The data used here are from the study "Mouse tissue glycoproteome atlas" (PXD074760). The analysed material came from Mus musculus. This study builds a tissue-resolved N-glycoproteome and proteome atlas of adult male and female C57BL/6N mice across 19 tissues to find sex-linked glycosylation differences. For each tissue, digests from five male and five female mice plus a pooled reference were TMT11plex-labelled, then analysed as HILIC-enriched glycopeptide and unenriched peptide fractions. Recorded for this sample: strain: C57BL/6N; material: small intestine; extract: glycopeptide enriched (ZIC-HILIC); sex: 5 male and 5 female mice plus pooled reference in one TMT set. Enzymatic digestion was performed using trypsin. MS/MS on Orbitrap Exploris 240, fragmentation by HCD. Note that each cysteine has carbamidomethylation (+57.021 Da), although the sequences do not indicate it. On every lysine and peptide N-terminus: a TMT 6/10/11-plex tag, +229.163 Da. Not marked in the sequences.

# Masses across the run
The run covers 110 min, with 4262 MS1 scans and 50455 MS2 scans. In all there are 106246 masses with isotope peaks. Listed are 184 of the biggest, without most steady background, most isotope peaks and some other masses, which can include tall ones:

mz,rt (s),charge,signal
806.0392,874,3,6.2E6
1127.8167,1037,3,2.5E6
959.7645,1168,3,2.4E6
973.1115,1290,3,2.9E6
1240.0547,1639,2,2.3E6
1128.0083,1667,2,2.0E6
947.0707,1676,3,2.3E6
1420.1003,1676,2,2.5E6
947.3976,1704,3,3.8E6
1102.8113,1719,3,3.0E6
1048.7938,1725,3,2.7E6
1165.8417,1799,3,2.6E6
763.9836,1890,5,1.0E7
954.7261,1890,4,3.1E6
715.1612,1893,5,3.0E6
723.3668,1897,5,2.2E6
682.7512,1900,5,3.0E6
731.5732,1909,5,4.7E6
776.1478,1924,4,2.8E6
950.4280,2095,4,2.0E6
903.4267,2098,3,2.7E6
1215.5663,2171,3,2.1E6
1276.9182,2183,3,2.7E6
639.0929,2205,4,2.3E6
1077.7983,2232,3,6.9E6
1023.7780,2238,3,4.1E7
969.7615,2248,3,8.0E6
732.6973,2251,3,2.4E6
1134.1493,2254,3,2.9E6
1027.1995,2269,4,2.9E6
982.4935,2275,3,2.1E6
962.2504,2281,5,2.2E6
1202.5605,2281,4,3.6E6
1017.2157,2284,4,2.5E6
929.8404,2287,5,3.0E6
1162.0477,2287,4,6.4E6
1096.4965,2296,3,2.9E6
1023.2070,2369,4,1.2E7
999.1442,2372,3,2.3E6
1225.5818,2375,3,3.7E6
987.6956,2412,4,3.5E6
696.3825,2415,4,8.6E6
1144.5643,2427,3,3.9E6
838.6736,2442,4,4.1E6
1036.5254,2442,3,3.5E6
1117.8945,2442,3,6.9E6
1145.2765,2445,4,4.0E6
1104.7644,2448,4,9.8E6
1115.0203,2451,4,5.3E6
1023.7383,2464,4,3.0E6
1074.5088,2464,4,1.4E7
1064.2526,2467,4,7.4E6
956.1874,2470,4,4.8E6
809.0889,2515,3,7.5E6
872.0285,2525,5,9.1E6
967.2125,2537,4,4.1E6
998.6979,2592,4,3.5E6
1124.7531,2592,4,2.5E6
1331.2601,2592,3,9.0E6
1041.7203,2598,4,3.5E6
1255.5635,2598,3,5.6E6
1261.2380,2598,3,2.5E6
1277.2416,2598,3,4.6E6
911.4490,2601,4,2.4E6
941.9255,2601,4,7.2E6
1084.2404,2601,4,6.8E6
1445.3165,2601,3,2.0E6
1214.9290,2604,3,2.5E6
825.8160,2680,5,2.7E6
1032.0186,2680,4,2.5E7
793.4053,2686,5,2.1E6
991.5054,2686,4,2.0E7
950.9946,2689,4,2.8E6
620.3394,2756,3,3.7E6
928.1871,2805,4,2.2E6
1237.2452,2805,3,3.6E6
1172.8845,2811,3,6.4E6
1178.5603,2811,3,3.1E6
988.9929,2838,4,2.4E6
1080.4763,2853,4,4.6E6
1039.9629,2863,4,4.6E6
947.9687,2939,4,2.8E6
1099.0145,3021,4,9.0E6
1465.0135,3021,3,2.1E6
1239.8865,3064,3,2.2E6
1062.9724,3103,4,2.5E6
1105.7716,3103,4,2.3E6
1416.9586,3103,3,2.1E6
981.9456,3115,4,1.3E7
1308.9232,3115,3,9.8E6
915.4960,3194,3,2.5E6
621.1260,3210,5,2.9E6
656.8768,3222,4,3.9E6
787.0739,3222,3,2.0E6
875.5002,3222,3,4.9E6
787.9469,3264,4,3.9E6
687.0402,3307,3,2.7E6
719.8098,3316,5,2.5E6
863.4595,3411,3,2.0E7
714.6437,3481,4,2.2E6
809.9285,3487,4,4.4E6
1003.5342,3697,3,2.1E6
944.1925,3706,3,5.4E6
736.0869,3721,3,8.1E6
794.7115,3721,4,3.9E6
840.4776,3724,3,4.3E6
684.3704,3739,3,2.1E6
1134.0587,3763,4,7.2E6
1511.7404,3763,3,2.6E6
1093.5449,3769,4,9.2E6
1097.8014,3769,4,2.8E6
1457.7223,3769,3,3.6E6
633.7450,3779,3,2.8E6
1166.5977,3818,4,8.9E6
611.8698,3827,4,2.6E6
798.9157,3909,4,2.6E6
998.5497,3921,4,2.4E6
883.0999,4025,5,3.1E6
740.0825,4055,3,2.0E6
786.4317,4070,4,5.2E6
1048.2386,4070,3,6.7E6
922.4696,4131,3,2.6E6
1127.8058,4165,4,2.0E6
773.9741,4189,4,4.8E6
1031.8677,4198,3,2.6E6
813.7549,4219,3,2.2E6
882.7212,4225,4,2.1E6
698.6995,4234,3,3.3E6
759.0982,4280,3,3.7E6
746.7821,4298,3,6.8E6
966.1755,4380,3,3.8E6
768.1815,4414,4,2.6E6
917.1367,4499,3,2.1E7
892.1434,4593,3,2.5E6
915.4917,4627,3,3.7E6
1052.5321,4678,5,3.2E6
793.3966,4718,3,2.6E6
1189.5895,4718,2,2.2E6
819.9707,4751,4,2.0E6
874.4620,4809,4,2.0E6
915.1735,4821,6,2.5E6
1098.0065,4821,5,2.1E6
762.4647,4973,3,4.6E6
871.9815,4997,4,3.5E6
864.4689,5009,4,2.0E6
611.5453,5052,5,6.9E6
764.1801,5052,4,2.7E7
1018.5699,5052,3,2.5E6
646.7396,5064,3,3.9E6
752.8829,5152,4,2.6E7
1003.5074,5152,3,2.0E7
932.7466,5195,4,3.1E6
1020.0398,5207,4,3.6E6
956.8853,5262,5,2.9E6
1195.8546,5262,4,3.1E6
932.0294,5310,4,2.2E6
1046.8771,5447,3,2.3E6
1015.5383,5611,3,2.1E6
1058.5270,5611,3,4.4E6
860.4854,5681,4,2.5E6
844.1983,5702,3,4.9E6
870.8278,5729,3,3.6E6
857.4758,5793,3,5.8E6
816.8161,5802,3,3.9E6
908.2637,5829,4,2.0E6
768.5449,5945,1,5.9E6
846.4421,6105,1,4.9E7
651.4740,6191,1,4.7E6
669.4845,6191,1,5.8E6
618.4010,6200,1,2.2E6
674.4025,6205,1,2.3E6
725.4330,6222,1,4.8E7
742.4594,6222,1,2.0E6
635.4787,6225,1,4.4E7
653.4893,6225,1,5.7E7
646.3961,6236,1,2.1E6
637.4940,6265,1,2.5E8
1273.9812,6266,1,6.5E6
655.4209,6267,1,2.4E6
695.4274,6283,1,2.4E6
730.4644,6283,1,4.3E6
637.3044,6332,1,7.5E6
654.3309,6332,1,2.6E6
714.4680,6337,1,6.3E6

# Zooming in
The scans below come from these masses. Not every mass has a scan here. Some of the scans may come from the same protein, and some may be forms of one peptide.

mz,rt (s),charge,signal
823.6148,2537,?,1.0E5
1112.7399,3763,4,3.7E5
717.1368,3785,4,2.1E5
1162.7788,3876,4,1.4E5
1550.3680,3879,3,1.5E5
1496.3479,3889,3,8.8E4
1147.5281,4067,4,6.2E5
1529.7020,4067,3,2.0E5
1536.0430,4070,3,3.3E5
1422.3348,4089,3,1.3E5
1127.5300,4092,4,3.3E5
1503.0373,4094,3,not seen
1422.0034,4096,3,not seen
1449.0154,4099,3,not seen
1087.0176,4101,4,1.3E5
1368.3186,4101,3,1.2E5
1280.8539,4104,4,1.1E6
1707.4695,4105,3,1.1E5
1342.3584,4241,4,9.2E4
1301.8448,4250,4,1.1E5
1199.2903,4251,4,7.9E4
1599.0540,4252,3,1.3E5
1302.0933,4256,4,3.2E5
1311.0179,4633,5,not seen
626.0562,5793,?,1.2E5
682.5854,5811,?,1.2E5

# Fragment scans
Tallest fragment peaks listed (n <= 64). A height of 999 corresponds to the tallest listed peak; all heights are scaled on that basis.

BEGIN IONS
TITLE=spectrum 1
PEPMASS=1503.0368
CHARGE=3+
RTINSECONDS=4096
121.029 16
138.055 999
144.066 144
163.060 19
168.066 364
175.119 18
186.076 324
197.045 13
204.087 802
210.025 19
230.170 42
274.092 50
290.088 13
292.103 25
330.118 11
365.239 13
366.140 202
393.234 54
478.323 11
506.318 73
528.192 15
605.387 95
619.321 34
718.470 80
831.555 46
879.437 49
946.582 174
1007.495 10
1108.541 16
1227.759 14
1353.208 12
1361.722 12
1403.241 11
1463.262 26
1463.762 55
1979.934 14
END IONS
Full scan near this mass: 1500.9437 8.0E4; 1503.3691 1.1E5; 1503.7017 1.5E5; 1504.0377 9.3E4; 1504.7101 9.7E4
What it could be:
1. YIVILDPAISGNETQPYPAFER, glycosylated (about 1785 Da of glycan, composition uncertain): 90%
Assignments: oxonium HexNAc fragment (138.06); oxonium HexNAc (204.09); oxonium HexNAc-2H2O (168.07); oxonium HexNAc-H2O (186.08); oxonium HexHexNAc (366.14); b6 (946.58); oxonium HexNAc fragment (144.07); b3 (605.39); b4 (718.47); b2 (506.32); Y1²⁺ M+1 (1463.76); b1 (393.23); y7 (879.44); b5 (831.56); tag ion (230.17); y5 (619.32); Y1²⁺ (1463.26); y1 (175.12); y9 (1108.54); oxonium Hex2HexNAc (528.19); b9 (1227.76); a1 (365.24); Y0²⁺ (1361.72); a2 (478.32); y8 (1007.50)

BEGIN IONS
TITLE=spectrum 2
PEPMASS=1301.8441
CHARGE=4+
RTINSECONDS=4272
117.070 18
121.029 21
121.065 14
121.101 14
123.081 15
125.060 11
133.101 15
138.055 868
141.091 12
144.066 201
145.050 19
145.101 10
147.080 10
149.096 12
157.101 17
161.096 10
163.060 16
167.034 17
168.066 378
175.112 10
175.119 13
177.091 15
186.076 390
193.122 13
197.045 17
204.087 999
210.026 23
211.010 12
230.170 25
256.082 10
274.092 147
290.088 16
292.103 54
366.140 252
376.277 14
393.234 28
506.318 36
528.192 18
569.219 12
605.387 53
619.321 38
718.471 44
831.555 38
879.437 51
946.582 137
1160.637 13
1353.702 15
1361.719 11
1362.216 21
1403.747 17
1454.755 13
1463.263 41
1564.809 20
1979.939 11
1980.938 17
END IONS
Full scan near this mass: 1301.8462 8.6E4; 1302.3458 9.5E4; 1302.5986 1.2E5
What it could be:
1. YIVILDPAISGNETQPYPAFER with an N-glycan of about 2482 Da, composition not settled: 90%
Assignments: oxonium HexNAc (204.09); oxonium HexNAc fragment (138.06); oxonium HexNAc-H2O (186.08); oxonium HexNAc-2H2O (168.07); oxonium HexHexNAc (366.14); oxonium HexNAc fragment (144.07); oxonium NeuAc-H2O (274.09); b6 (946.58); oxonium NeuAc (292.10); b3 (605.39); y7 (879.44); b4 (718.47); Y1²⁺ (1463.26); y5 (619.32); b5 (831.56); b2 (506.32); b1 (393.23); tag ion (230.17); Y0²⁺ M+1 (1362.22); Y2²⁺ (1564.81); oxonium Hex2HexNAc (528.19); y1 (175.12); Y0²⁺ (1361.72)

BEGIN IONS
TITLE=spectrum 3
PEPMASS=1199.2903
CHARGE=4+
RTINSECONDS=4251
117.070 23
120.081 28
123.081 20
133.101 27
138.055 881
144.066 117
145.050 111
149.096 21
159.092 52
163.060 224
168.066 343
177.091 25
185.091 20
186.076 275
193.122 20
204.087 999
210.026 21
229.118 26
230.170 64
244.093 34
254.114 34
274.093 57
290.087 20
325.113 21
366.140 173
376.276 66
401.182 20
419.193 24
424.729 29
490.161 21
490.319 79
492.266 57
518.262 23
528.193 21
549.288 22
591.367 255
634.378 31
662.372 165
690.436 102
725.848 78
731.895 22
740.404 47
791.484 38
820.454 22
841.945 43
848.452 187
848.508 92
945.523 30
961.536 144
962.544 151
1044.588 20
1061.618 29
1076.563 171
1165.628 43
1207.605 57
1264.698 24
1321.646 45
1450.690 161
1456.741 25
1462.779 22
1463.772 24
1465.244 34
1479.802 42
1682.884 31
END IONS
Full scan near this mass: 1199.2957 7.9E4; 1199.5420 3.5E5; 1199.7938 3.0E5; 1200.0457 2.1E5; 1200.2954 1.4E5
What it could be: no reliable match

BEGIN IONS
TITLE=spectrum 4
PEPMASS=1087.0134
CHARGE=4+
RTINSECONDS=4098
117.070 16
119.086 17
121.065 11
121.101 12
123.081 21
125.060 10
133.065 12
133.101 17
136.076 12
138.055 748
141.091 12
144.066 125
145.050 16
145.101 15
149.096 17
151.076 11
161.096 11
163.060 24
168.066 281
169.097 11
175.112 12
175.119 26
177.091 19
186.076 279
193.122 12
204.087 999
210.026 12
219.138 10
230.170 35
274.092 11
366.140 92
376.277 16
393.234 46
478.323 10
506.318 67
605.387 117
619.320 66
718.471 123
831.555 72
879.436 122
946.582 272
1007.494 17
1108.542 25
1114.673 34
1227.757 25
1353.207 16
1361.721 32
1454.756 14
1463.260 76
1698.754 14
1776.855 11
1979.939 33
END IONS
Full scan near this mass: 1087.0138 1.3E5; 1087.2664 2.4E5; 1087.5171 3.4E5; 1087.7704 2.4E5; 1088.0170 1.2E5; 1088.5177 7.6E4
What it could be:
1. YIVILDPAISGN(+1622.58)ETQPYPAFER: 90%
Assignments: oxonium HexNAc (204.09); oxonium HexNAc fragment (138.06); oxonium HexNAc-2H2O (168.07); oxonium HexNAc-H2O (186.08); b6 (946.58); oxonium HexNAc fragment (144.07); b4 (718.47); y7 (879.44); b3 (605.39); oxonium HexHexNAc (366.14); Y1²⁺ (1463.26); b5 (831.56); b2 (506.32); y5 (619.32); b1 (393.23); tag ion (230.17); b8 (1114.67); Y0²⁺ (1361.72); y1 (175.12); b9 (1227.76); y9 (1108.54); y8 (1007.49); Y immonium (136.08); y16 (1776.86); internal-PA (169.10); a2 (478.32)

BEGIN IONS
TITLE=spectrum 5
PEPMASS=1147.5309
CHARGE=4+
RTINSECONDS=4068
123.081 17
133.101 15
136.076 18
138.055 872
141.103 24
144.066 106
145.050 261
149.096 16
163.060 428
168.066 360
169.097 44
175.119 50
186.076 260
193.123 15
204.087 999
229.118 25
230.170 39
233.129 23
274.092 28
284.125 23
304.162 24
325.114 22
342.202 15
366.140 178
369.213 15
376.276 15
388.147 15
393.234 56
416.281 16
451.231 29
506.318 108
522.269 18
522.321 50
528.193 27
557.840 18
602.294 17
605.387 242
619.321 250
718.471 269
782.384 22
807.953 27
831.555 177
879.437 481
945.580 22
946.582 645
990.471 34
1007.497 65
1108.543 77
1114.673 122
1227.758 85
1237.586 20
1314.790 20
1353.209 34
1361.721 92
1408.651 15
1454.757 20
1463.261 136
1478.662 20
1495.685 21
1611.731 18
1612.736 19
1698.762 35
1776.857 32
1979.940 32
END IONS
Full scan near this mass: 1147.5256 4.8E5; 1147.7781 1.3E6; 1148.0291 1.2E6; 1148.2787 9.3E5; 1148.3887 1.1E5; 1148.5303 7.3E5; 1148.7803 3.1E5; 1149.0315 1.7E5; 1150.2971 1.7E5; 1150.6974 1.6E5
What it could be:
1. YIVILDPAISGNETQPYPAFER carrying about 1865 Da of N-glycan of unsettled composition: 90%
Assignments: oxonium HexNAc (204.09); oxonium HexNAc fragment (138.06); b6 (946.58); y7 (879.44); oxonium HexNAc-2H2O (168.07); b4 (718.47); oxonium HexNAc-H2O (186.08); y5 (619.32); b3 (605.39); oxonium HexHexNAc (366.14); b5 (831.56); Y1²⁺ (1463.26); b8 (1114.67); b2 (506.32); oxonium HexNAc fragment (144.07); Y0²⁺ (1361.72); b9 (1227.76); y9 (1108.54); y8 (1007.50); b1 (393.23); y1 (175.12); internal-PA (169.10); tag ion (230.17); y8-NH3 (990.47); y16 (1776.86); y3 (451.23); oxonium Hex2HexNAc (528.19); internal-LD (229.12); y2 (304.16); internal-PA-CO (141.10); internal-DPA (284.13); y6 (782.38); y13 (1495.69); b10 (1314.79); y13-NH3 (1478.66); y10 (1237.59); Y immonium (136.08); y4 (522.27); y5-NH3 (602.29); y12 (1408.65); internal-ILD (342.20); internal-PAIS (369.21); internal-SGNE (388.15)

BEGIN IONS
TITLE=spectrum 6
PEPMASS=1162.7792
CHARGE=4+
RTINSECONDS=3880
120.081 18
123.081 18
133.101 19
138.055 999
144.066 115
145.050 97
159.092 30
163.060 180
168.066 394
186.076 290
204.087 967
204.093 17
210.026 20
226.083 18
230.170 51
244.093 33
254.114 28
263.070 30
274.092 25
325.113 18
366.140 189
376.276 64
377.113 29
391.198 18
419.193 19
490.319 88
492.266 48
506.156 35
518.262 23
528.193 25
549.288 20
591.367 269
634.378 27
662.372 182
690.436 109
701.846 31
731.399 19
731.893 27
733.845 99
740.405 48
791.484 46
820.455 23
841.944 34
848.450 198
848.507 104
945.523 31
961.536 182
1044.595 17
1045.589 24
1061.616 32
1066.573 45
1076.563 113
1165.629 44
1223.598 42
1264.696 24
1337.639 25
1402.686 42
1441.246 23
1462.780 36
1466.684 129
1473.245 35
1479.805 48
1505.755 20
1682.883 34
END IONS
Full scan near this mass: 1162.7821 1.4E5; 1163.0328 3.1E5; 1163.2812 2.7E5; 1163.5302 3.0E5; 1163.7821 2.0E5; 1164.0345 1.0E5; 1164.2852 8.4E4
What it could be: unassigned

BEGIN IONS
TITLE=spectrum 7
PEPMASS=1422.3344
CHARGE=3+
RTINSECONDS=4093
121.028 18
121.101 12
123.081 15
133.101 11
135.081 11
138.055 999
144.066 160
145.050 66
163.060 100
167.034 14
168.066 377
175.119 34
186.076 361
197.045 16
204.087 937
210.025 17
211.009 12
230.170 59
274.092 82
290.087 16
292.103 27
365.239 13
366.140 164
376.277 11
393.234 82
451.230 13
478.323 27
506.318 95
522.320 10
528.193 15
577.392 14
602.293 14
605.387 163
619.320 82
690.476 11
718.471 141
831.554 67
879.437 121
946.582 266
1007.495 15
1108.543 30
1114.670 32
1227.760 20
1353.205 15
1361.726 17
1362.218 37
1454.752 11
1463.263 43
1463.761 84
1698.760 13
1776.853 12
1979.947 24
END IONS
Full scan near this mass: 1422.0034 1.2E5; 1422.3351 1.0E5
What it could be:
1. YIVILDPAISGNETQPYPAFER, glycosylated (about 1541 Da of glycan, composition uncertain), taking the precursor as the M+2 isotope peak: 90%
Assignments: oxonium HexNAc fragment (138.06); oxonium HexNAc (204.09); oxonium HexNAc-2H2O (168.07); oxonium HexNAc-H2O (186.08); b6 (946.58); oxonium HexHexNAc (366.14); b3 (605.39); oxonium HexNAc fragment (144.07); b4 (718.47); y7 (879.44); b2 (506.32); Y1²⁺ M+1 (1463.76); y5 (619.32); b1 (393.23); b5 (831.55); tag ion (230.17); Y1²⁺ (1463.26); Y0²⁺ M+1 (1362.22); y1 (175.12); b8 (1114.67); y9 (1108.54); a2 (478.32); b9 (1227.76); Y0²⁺ (1361.73); y8 (1007.50); oxonium Hex2HexNAc (528.19); y5-NH3 (602.29); a3 (577.39); a1 (365.24); y3 (451.23); y16 (1776.85); a4 (690.48)

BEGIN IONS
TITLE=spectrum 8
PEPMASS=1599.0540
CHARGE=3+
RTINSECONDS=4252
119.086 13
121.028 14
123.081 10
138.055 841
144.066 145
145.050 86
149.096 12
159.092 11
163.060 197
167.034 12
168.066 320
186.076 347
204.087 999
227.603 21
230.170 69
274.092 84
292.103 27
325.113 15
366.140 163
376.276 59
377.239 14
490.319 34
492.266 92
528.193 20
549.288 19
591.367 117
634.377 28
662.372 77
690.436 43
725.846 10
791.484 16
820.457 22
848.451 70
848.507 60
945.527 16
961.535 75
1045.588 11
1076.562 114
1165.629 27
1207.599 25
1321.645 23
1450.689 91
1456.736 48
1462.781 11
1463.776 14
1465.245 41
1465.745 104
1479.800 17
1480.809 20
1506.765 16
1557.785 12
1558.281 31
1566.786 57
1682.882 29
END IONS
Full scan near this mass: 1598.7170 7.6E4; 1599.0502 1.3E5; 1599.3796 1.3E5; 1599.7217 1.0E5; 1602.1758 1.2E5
What it could be:
1. FDGLWIDMNEPSSFVNGTVTNK plus an N-glycan near 1865 Da; its composition is open, taking the precursor as the M+1 isotope peak: 90%
Assignments: oxonium HexNAc (204.09); oxonium HexNAc fragment (138.06); oxonium HexNAc-H2O (186.08); oxonium HexNAc-2H2O (168.07); oxonium HexHexNAc (366.14); oxonium HexNAc fragment (144.07); y3 (591.37); b7 (1076.56); Y0²⁺ M+1 (1465.75); b2 (492.27); b10 (1450.69); b4 (662.37); b6 (961.54); b5 (848.45); tag ion (230.17); y6 (848.51); y1 (376.28); Y1²⁺ (1566.79); y4 (690.44); Y0²⁺ (1465.25); y2 (490.32); a4 (634.38); b8 (1207.60); b9 (1321.65); a5 (820.46); oxonium Hex2HexNAc (528.19); y12 M+1 (1480.81); b3 (549.29); y12 (1479.80); y5 (791.48); y7-NH3 (945.53); b1 (377.24); y12-NH3 M+1 (1463.78); W immonium (159.09); y12-NH3 (1462.78)

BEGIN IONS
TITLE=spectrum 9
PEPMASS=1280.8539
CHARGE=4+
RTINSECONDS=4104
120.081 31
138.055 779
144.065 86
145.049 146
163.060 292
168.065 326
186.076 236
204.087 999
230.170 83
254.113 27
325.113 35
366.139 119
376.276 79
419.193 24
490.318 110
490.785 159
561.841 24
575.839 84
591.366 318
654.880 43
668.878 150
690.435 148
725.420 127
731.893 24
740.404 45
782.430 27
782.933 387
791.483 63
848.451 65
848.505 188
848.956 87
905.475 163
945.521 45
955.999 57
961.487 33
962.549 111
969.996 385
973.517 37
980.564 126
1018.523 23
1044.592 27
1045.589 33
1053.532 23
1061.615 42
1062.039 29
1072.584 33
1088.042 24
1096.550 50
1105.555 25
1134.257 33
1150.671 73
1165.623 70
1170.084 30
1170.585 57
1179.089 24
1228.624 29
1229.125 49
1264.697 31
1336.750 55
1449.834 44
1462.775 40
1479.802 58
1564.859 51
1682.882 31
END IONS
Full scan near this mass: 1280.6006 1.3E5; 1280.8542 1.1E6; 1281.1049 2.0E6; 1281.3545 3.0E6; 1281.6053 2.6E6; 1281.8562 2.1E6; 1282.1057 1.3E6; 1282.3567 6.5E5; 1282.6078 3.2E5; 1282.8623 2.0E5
What it could be: not identified

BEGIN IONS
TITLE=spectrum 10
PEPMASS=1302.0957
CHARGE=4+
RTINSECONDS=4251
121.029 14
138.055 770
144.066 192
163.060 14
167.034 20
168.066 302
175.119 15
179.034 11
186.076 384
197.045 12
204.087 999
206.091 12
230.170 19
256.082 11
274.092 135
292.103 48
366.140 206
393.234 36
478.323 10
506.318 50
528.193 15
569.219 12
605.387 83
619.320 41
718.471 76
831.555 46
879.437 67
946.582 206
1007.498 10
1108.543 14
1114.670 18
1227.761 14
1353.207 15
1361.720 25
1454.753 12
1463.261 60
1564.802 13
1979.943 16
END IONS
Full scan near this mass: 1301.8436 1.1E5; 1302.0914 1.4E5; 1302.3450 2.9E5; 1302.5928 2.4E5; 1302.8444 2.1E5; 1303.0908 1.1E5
What it could be:
1. YIVILDPAISGNETQPYPAFER plus an N-glycan near 2483 Da; its composition is open: 90%
Assignments: oxonium HexNAc (204.09); oxonium HexNAc fragment (138.06); oxonium HexNAc-H2O (186.08); oxonium HexNAc-2H2O (168.07); b6 (946.58); oxonium HexHexNAc (366.14); oxonium HexNAc fragment (144.07); b3 (605.39); b4 (718.47); y7 (879.44); Y1²⁺ (1463.26); b2 (506.32); b5 (831.56); y5 (619.32); b1 (393.23); Y0²⁺ (1361.72); tag ion (230.17); b8 (1114.67); y1 (175.12); oxonium Hex2HexNAc (528.19); b9 (1227.76); y9 (1108.54); Y2²⁺ (1564.80); a2 (478.32); y8 (1007.50)

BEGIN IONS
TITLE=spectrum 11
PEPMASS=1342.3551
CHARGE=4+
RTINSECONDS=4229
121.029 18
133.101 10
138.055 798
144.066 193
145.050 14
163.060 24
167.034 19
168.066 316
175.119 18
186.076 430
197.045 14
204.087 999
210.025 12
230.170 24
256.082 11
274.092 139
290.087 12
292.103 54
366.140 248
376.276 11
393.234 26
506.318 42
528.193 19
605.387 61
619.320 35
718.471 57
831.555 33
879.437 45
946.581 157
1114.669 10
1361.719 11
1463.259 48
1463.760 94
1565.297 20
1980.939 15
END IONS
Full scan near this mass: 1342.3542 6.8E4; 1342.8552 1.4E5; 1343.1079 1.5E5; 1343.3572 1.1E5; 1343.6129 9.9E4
What it could be:
1. YIVILDPAISGN(+2643.94)ETQPYPAFER: 90%
Assignments: oxonium HexNAc (204.09); oxonium HexNAc fragment (138.06); oxonium HexNAc-H2O (186.08); oxonium HexNAc-2H2O (168.07); oxonium HexHexNAc (366.14); oxonium HexNAc fragment (144.07); b6 (946.58); oxonium NeuAc-H2O (274.09); Y1²⁺ M+1 (1463.76); b3 (605.39); b4 (718.47); oxonium NeuAc (292.10); Y1²⁺ (1463.26); y7 (879.44); b2 (506.32); y5 (619.32); b5 (831.56); b1 (393.23); tag ion (230.17); oxonium Hex2HexNAc (528.19); y1 (175.12); Y0²⁺ (1361.72); b8 (1114.67)

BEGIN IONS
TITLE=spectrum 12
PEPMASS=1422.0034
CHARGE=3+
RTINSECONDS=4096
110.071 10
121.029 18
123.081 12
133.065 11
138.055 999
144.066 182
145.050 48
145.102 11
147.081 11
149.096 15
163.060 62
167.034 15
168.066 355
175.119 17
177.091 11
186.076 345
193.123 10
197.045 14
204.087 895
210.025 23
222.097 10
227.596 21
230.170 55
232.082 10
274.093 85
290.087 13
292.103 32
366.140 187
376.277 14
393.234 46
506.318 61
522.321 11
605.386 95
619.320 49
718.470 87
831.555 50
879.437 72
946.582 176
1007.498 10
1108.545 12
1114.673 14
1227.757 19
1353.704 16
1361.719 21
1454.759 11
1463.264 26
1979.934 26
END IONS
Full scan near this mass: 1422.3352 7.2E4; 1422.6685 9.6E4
What it could be:
1. YIVILDPAISGNETQPYPAFER plus an N-glycan near 1541 Da; its composition is open, taking the precursor as the M+1 isotope peak: 90%
Assignments: oxonium HexNAc fragment (138.06); oxonium HexNAc (204.09); oxonium HexNAc-2H2O (168.07); oxonium HexNAc-H2O (186.08); oxonium HexHexNAc (366.14); oxonium HexNAc fragment (144.07); b6 (946.58); b3 (605.39); b4 (718.47); y7 (879.44); b2 (506.32); tag ion (230.17); b5 (831.56); y5 (619.32); b1 (393.23); Y1²⁺ (1463.26); Y0²⁺ (1361.72); b9 (1227.76); y1 (175.12); b8 (1114.67); y9 (1108.55); y8 (1007.50)

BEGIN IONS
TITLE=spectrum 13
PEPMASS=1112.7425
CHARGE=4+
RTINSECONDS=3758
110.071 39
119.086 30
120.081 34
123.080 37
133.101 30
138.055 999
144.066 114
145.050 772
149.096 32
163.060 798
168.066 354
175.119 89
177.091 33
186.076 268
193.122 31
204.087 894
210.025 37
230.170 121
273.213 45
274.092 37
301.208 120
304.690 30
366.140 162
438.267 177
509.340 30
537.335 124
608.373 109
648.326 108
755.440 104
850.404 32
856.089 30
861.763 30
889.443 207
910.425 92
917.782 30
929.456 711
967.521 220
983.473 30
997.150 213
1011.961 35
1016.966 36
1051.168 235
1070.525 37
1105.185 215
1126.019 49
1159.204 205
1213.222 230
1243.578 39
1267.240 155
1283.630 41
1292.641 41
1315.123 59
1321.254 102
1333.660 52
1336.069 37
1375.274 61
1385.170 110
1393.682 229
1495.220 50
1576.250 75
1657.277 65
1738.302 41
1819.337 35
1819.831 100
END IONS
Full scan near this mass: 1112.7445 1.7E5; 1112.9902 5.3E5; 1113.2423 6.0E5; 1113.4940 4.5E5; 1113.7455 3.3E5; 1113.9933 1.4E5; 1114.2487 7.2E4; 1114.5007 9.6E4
What it could be:
1. AHVAFPDFFRNSTSEWWTR with an N-glycan of about 1865 Da, composition not settled: 90%
Assignments: oxonium HexNAc fragment (138.06); oxonium HexNAc (204.09); Y1³⁺ (929.46); oxonium HexNAc-2H2O (168.07); oxonium HexNAc-H2O (186.08); Y3³⁺ (1051.17); Y1²⁺ (1393.68); b7 (967.52); Y4³⁺ (1105.19); Y2³⁺ (997.15); Y5³⁺ (1159.20); b2 (438.27); oxonium HexHexNAc (366.14); b3 (537.34); tag ion (230.17); b1 (301.21); oxonium HexNAc fragment (144.07); b4 (608.37); y4 (648.33); b5 (755.44); y1 (175.12); Y3²⁺ (1576.25); Y4²⁺ (1657.28); Y2²⁺ (1495.22); a1 (273.21); Y5²⁺ (1738.30); H immonium (110.07); F immonium (120.08); b4²⁺ (304.69); Y0³⁺ (861.76); a3 (509.34)

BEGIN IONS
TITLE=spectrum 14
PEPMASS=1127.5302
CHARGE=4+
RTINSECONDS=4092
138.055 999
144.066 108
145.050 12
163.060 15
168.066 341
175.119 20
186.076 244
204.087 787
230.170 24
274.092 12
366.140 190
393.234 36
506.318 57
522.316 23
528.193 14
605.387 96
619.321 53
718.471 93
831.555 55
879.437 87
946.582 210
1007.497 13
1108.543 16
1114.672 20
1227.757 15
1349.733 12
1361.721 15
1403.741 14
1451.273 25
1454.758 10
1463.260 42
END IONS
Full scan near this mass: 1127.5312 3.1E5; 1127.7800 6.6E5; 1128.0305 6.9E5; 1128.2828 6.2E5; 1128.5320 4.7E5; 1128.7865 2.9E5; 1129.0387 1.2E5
What it could be:
1. YIVILDPAISGNETQPYPAFER, glycosylated (about 1785 Da of glycan, composition uncertain): 90%
Assignments: oxonium HexNAc fragment (138.06); oxonium HexNAc (204.09); oxonium HexNAc-2H2O (168.07); oxonium HexNAc-H2O (186.08); b6 (946.58); oxonium HexHexNAc (366.14); oxonium HexNAc fragment (144.07); b3 (605.39); b4 (718.47); y7 (879.44); b2 (506.32); b5 (831.56); y5 (619.32); Y1²⁺ (1463.26); b1 (393.23); tag ion (230.17); b8 (1114.67); y1 (175.12); y9 (1108.54); b9 (1227.76); Y0²⁺ (1361.72); oxonium Hex2HexNAc (528.19); y8 (1007.50)

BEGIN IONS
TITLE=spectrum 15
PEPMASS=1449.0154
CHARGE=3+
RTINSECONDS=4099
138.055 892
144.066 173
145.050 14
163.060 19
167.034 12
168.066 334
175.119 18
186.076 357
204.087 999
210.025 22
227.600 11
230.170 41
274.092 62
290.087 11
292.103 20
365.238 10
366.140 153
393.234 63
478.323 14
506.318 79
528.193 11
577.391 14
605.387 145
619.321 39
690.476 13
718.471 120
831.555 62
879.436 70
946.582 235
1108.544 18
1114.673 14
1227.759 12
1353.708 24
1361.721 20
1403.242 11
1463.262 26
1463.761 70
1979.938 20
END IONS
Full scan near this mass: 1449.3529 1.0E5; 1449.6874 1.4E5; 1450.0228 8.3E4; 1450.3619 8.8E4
What it could be:
1. YIVILDPAISGNETQPYPAFER with an N-glycan of about 1623 Da, composition not settled: 90%
Assignments: oxonium HexNAc (204.09); oxonium HexNAc fragment (138.06); oxonium HexNAc-H2O (186.08); oxonium HexNAc-2H2O (168.07); b6 (946.58); oxonium HexNAc fragment (144.07); oxonium HexHexNAc (366.14); b3 (605.39); b4 (718.47); b2 (506.32); Y1²⁺ M+1 (1463.76); y7 (879.44); b1 (393.23); b5 (831.56); tag ion (230.17); y5 (619.32); Y1²⁺ (1463.26); Y0²⁺ (1361.72); y9 (1108.54); y1 (175.12); b8 (1114.67); a2 (478.32); a3 (577.39); a4 (690.48); b9 (1227.76); oxonium Hex2HexNAc (528.19); a1 (365.24)

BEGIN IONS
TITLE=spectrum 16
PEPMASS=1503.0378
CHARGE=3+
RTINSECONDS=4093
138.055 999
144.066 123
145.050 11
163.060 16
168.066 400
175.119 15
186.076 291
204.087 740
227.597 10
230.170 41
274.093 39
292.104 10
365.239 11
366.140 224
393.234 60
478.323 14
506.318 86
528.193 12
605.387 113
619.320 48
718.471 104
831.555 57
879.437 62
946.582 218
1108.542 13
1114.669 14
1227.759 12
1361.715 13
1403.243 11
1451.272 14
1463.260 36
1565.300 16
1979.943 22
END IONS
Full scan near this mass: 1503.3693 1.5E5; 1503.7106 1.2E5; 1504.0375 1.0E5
What it could be:
1. YIVILDPAISGNETQPYPAFER plus an N-glycan near 1785 Da; its composition is open: 90%
Assignments: oxonium HexNAc fragment (138.06); oxonium HexNAc (204.09); oxonium HexNAc-2H2O (168.07); oxonium HexNAc-H2O (186.08); oxonium HexHexNAc (366.14); b6 (946.58); oxonium HexNAc fragment (144.07); b3 (605.39); b4 (718.47); b2 (506.32); y7 (879.44); b1 (393.23); b5 (831.56); y5 (619.32); tag ion (230.17); Y1²⁺ (1463.26); y1 (175.12); a2 (478.32); b8 (1114.67); Y0²⁺ (1361.72); y9 (1108.54); oxonium Hex2HexNAc (528.19); b9 (1227.76); a1 (365.24)

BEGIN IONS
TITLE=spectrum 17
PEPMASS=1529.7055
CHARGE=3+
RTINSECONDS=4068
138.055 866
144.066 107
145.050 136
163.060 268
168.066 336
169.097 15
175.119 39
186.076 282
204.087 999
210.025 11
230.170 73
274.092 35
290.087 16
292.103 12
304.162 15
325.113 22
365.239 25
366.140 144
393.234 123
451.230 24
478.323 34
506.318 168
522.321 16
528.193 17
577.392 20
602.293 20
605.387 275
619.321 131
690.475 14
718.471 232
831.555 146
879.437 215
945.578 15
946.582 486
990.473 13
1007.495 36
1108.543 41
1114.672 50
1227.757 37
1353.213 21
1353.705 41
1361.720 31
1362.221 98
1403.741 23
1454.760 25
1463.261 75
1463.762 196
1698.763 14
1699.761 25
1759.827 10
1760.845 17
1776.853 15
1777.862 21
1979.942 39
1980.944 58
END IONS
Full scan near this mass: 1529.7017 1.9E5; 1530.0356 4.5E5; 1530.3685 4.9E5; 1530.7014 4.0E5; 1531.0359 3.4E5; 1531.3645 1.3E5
What it could be:
1. YIVILDPAISGNETQPYPAFER with an N-glycan of about 1865 Da, composition not settled: 90%
Assignments: oxonium HexNAc (204.09); oxonium HexNAc fragment (138.06); b6 (946.58); oxonium HexNAc-2H2O (168.07); oxonium HexNAc-H2O (186.08); b3 (605.39); b4 (718.47); y7 (879.44); Y1²⁺ M+1 (1463.76); b2 (506.32); b5 (831.56); oxonium HexHexNAc (366.14); y5 (619.32); b1 (393.23); oxonium HexNAc fragment (144.07); Y0²⁺ M+1 (1362.22); Y1²⁺ (1463.26); tag ion (230.17); b8 (1114.67); y9 (1108.54); y1 (175.12); b9 (1227.76); y8 (1007.50); a2 (478.32); Y0²⁺ (1361.72); a1 (365.24); y3 (451.23); y16 M+1 (1777.86); a3 (577.39); y5-NH3 (602.29); oxonium Hex2HexNAc (528.19); y16-NH3 M+1 (1760.85); y16 (1776.85); y2 (304.16); internal-PA (169.10); a4 (690.48); y8-NH3 (990.47); y16-NH3 (1759.83)

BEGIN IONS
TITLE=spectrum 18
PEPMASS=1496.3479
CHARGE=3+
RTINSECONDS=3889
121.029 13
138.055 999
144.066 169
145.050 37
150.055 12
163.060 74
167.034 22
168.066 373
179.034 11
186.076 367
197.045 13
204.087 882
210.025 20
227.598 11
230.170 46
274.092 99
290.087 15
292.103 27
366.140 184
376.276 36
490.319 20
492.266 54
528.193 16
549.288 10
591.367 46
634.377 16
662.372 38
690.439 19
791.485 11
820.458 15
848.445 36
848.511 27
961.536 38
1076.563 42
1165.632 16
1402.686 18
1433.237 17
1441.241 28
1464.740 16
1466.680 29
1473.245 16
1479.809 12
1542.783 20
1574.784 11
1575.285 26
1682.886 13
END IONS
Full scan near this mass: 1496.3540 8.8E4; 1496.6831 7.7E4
What it could be:
1. FDGLWIDM(+15.99)NEPSSFVNGTVTNK with an N-glycan of about 1541 Da, composition not settled, taking the precursor as the M+1 isotope peak: 90%
Assignments: oxonium HexNAc fragment (138.06); oxonium HexNAc (204.09); oxonium HexNAc-2H2O (168.07); oxonium HexNAc-H2O (186.08); oxonium HexHexNAc (366.14); oxonium HexNAc fragment (144.07); b2 (492.27); tag ion (230.17); y3 (591.37); b7 (1076.56); b6 (961.54); b4 (662.37); y1 (376.28); b5 (848.45); b10 (1466.68); y6 (848.51); Y1²⁺ M+1 (1575.29); y2 (490.32); y4 (690.44); b10-CH4SO (1402.69); Y0²⁺ (1473.25); oxonium Hex2HexNAc (528.19); a4 (634.38); a5 (820.46); y12 (1479.81); y5 (791.49); Y1²⁺ (1574.78); b3 (549.29)

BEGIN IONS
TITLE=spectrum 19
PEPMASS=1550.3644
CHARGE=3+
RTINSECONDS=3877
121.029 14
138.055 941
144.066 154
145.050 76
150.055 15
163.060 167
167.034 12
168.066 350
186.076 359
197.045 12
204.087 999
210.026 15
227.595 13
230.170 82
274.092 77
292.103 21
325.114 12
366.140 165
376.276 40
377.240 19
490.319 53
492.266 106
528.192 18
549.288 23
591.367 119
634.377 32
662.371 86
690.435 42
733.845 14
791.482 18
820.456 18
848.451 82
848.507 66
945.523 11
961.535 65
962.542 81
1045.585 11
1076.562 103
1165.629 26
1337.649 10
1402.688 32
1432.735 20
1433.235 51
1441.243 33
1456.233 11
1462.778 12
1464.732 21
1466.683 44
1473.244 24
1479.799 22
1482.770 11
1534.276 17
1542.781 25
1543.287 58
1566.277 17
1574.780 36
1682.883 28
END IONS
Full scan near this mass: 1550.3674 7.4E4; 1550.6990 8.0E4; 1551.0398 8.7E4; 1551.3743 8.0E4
What it could be:
1. FDGLWIDM(+15.99)NEPSSFVNGTVTNK carrying about 1703 Da of N-glycan of unsettled composition, taking the precursor as the M+1 isotope peak: 90%
Assignments: oxonium HexNAc (204.09); oxonium HexNAc fragment (138.06); oxonium HexNAc-H2O (186.08); oxonium HexNAc-2H2O (168.07); oxonium HexHexNAc (366.14); oxonium HexNAc fragment (144.07); y3 (591.37); b2 (492.27); b7 (1076.56); b4 (662.37); tag ion (230.17); b5 (848.45); y7 (962.54); y6 (848.51); b6 (961.54); y2 (490.32); b10 (1466.68); y4 (690.44); y1 (376.28); Y1²⁺ (1574.78); b10-CH4SO (1402.69); a4 (634.38); Y0²⁺ (1473.24); b3 (549.29); y12 (1479.80); b1 (377.24); a5 (820.46); y5 (791.48); oxonium Hex2HexNAc (528.19); y12-NH3 (1462.78); y7-NH3 (945.52); b9 (1337.65)

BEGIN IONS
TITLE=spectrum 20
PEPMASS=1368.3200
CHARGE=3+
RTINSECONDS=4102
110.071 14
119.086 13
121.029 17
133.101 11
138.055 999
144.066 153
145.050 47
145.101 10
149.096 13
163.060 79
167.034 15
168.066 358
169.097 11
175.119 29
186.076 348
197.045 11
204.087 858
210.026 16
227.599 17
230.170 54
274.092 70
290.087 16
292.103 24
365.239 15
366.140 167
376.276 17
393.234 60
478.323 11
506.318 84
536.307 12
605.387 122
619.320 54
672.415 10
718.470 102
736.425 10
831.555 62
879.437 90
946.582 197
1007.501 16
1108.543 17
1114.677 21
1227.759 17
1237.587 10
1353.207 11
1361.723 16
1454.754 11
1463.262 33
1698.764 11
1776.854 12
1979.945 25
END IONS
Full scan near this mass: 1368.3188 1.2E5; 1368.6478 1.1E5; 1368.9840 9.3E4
What it could be:
1. YIVILDPAISGNETQPYPAFER with an N-glycan of about 1379 Da, composition not settled, taking the precursor as the M+2 isotope peak: 90%
Assignments: oxonium HexNAc fragment (138.06); oxonium HexNAc (204.09); oxonium HexNAc-2H2O (168.07); oxonium HexNAc-H2O (186.08); b6 (946.58); oxonium HexHexNAc (366.14); oxonium HexNAc fragment (144.07); b3 (605.39); b4 (718.47); y7 (879.44); b2 (506.32); b5 (831.56); b1 (393.23); tag ion (230.17); y5 (619.32); Y1²⁺ (1463.26); y1 (175.12); b8 (1114.68); b9 (1227.76); y9 (1108.54); Y0²⁺ (1361.72); y8 (1007.50); a1 (365.24); y16 (1776.85); a2 (478.32); internal-PA (169.10); y10 (1237.59)

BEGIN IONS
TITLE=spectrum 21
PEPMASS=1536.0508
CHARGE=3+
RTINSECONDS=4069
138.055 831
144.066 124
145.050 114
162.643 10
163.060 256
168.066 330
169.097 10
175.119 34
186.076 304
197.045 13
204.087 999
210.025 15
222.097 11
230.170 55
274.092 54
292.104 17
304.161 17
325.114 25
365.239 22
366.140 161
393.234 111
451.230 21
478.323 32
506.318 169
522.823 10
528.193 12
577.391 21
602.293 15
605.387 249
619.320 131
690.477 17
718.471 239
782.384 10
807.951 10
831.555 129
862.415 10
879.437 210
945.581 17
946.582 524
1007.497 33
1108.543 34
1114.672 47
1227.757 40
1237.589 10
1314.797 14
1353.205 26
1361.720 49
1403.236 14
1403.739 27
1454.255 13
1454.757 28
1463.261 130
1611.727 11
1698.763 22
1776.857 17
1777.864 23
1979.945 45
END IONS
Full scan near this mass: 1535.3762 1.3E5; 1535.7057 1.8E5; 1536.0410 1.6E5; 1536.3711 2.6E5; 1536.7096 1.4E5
What it could be:
1. YIVILDPAISGNETQPYPAFER with an N-glycan of about 1882 Da, composition not settled, taking the precursor as the M+2 isotope peak: 90%
Assignments: oxonium HexNAc (204.09); oxonium HexNAc fragment (138.06); b6 (946.58); oxonium HexNAc-2H2O (168.07); oxonium HexNAc-H2O (186.08); b3 (605.39); b4 (718.47); y7 (879.44); b2 (506.32); oxonium HexHexNAc (366.14); y5 (619.32); Y1²⁺ (1463.26); b5 (831.56); oxonium HexNAc fragment (144.07); b1 (393.23); tag ion (230.17); oxonium NeuAc-H2O (274.09); Y0²⁺ (1361.72); b8 (1114.67); b9 (1227.76); y1 (175.12); y9 (1108.54); y8 (1007.50); a2 (478.32); y16 M+1 (1777.86); a1 (365.24); a3 (577.39); y3 (451.23); y2 (304.16); oxonium NeuAc (292.10); y16 (1776.86); a4 (690.48); y5-NH3 (602.29); b10 (1314.80); oxonium Hex2HexNAc (528.19); y7-NH3 (862.42); internal-PA (169.10); y10 (1237.59); y6 (782.38)

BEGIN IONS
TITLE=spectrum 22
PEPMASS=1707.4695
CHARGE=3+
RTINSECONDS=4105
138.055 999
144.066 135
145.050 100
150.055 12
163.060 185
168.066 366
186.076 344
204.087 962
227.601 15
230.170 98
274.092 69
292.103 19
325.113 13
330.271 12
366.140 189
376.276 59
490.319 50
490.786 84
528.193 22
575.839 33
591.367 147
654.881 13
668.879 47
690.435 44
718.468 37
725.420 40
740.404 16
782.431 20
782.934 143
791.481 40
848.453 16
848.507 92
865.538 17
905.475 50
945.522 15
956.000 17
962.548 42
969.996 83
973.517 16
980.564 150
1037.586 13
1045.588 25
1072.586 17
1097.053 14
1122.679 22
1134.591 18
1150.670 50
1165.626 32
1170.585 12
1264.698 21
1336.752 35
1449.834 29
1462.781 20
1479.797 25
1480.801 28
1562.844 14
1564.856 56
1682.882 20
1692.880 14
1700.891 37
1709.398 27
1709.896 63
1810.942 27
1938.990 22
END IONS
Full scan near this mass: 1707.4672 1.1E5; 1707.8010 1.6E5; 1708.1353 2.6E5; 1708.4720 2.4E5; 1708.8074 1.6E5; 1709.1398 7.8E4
What it could be:
1. MKFDGLWIDMNEPSSFVNGTVTNK plus an N-glycan near 1703 Da; its composition is open: 90%
Assignments: oxonium HexNAc fragment (138.06); oxonium HexNAc (204.09); oxonium HexNAc-2H2O (168.07); oxonium HexNAc-H2O (186.08); oxonium HexHexNAc (366.14); b4 (980.56); y3 (591.37); b9²⁺ (782.93); oxonium HexNAc fragment (144.07); tag ion (230.17); y6 (848.51); b4²⁺ (490.79); b12²⁺ (970.00); Y0²⁺ M+1 (1709.90); y1 (376.28); b9 (1564.86); y2 (490.32); b11²⁺ (905.48); b6 (1150.67); b7²⁺ (668.88); y4 (690.44); y7 (962.55); b8²⁺ (725.42); y5 (791.48); b2 (718.47); b7 (1336.75); b6²⁺ (575.84); b8 (1449.83); y12 M+1 (1480.80); Y1²⁺ (1810.94); Y0²⁺ (1709.40); y12 (1479.80); a6 (1122.68); oxonium Hex2HexNAc (528.19); b12 (1938.99); y12-NH3 (1462.78); b3 (865.54); y12²⁺ (740.40); b10²⁺ (848.45); y7-NH3 (945.52); b5 (1037.59); b16-NH3²⁺ (1170.59)

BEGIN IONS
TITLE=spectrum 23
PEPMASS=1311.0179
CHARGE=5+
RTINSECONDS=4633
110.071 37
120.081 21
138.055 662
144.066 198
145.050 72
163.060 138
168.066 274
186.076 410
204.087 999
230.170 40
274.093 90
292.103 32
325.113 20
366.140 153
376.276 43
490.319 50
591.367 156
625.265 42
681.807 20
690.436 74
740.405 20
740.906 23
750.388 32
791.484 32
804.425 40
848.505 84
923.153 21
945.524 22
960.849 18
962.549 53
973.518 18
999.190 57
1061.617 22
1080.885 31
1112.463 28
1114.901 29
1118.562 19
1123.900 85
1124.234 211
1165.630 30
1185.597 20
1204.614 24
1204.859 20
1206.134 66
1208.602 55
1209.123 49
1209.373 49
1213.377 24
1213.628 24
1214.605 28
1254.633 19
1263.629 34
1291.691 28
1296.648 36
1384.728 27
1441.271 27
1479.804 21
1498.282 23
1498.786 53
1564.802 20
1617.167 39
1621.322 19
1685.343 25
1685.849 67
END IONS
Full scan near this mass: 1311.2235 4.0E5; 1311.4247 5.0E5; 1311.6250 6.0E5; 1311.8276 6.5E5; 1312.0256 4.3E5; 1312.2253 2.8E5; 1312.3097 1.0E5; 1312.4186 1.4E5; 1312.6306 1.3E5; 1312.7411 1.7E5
What it could be: unknown

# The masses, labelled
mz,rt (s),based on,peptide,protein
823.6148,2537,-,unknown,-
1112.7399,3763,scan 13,AHVAFPDFFRNSTSEWWTR carrying about 1865 Da of N-glycan of unsettled composition,Sis
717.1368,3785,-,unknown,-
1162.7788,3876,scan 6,unknown,-
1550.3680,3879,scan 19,"FDGLWIDM(+15.99)NEPSSFVNGTVTNK with an N-glycan of about 1703 Da, composition not settled, taking the precursor as the M+1 isotope peak",Sis
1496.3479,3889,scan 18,"FDGLWIDM(+15.99)NEPSSFVNGTVTNK, glycosylated (about 1541 Da of glycan, composition uncertain), taking the precursor as the M+1 isotope peak",Sis
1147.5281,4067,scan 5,YIVILDPAISGNETQPYPAFER carrying about 1865 Da of N-glycan of unsettled composition,Sis
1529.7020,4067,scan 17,"YIVILDPAISGNETQPYPAFER with an N-glycan of about 1865 Da, composition not settled",Sis
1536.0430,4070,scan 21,"YIVILDPAISGNETQPYPAFER plus an N-glycan near 1882 Da; its composition is open, taking the precursor as the M+2 isotope peak",Sis
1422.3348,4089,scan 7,"YIVILDPAISGNETQPYPAFER with an N-glycan of about 1541 Da, composition not settled, taking the precursor as the M+2 isotope peak",Sis
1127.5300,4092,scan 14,YIVILDPAISGNETQPYPAFER plus an N-glycan near 1785 Da; its composition is open,Sis
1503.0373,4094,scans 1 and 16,YIVILDPAISGNETQPYPAFER plus an N-glycan near 1785 Da; its composition is open,Sis
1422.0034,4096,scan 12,"YIVILDPAISGNETQPYPAFER plus an N-glycan near 1541 Da; its composition is open, taking the precursor as the M+1 isotope peak",Sis
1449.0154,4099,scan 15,YIVILDPAISGNETQPYPAFER plus an N-glycan near 1623 Da; its composition is open,Sis
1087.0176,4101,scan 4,YIVILDPAISGN(+1622.58)ETQPYPAFER,Sis
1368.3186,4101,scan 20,"YIVILDPAISGNETQPYPAFER, glycosylated (about 1379 Da of glycan, composition uncertain), taking the precursor as the M+2 isotope peak",Sis
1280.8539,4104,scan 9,unknown,-
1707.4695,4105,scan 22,MKFDGLWIDMNEPSSFVNGTVTNK plus an N-glycan near 1703 Da; its composition is open,Sis
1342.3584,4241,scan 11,YIVILDPAISGN(+2643.94)ETQPYPAFER,Sis
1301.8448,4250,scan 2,"YIVILDPAISGNETQPYPAFER with an N-glycan of about 2482 Da, composition not settled",Sis
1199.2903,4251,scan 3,unknown,-
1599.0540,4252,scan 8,"FDGLWIDMNEPSSFVNGTVTNK with an N-glycan of about 1865 Da, composition not settled, taking the precursor as the M+1 isotope peak",Sis
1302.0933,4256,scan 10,"YIVILDPAISGNETQPYPAFER with an N-glycan of about 2483 Da, composition not settled",Sis
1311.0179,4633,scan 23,unknown,-
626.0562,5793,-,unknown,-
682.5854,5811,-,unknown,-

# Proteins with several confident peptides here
- Scans 1, 2, 4, 5, 7, 8, 10, 11, 12, 13, 14, 15, 16, 17, 18, 19, 20, 21 and 22: 4 peptides of Sucrase-isomaltase, intestinal (Sis, F8VQM5). These scans cover residues 1283-1304, 1349-1367 and 1377-1400 of its 1818 residues.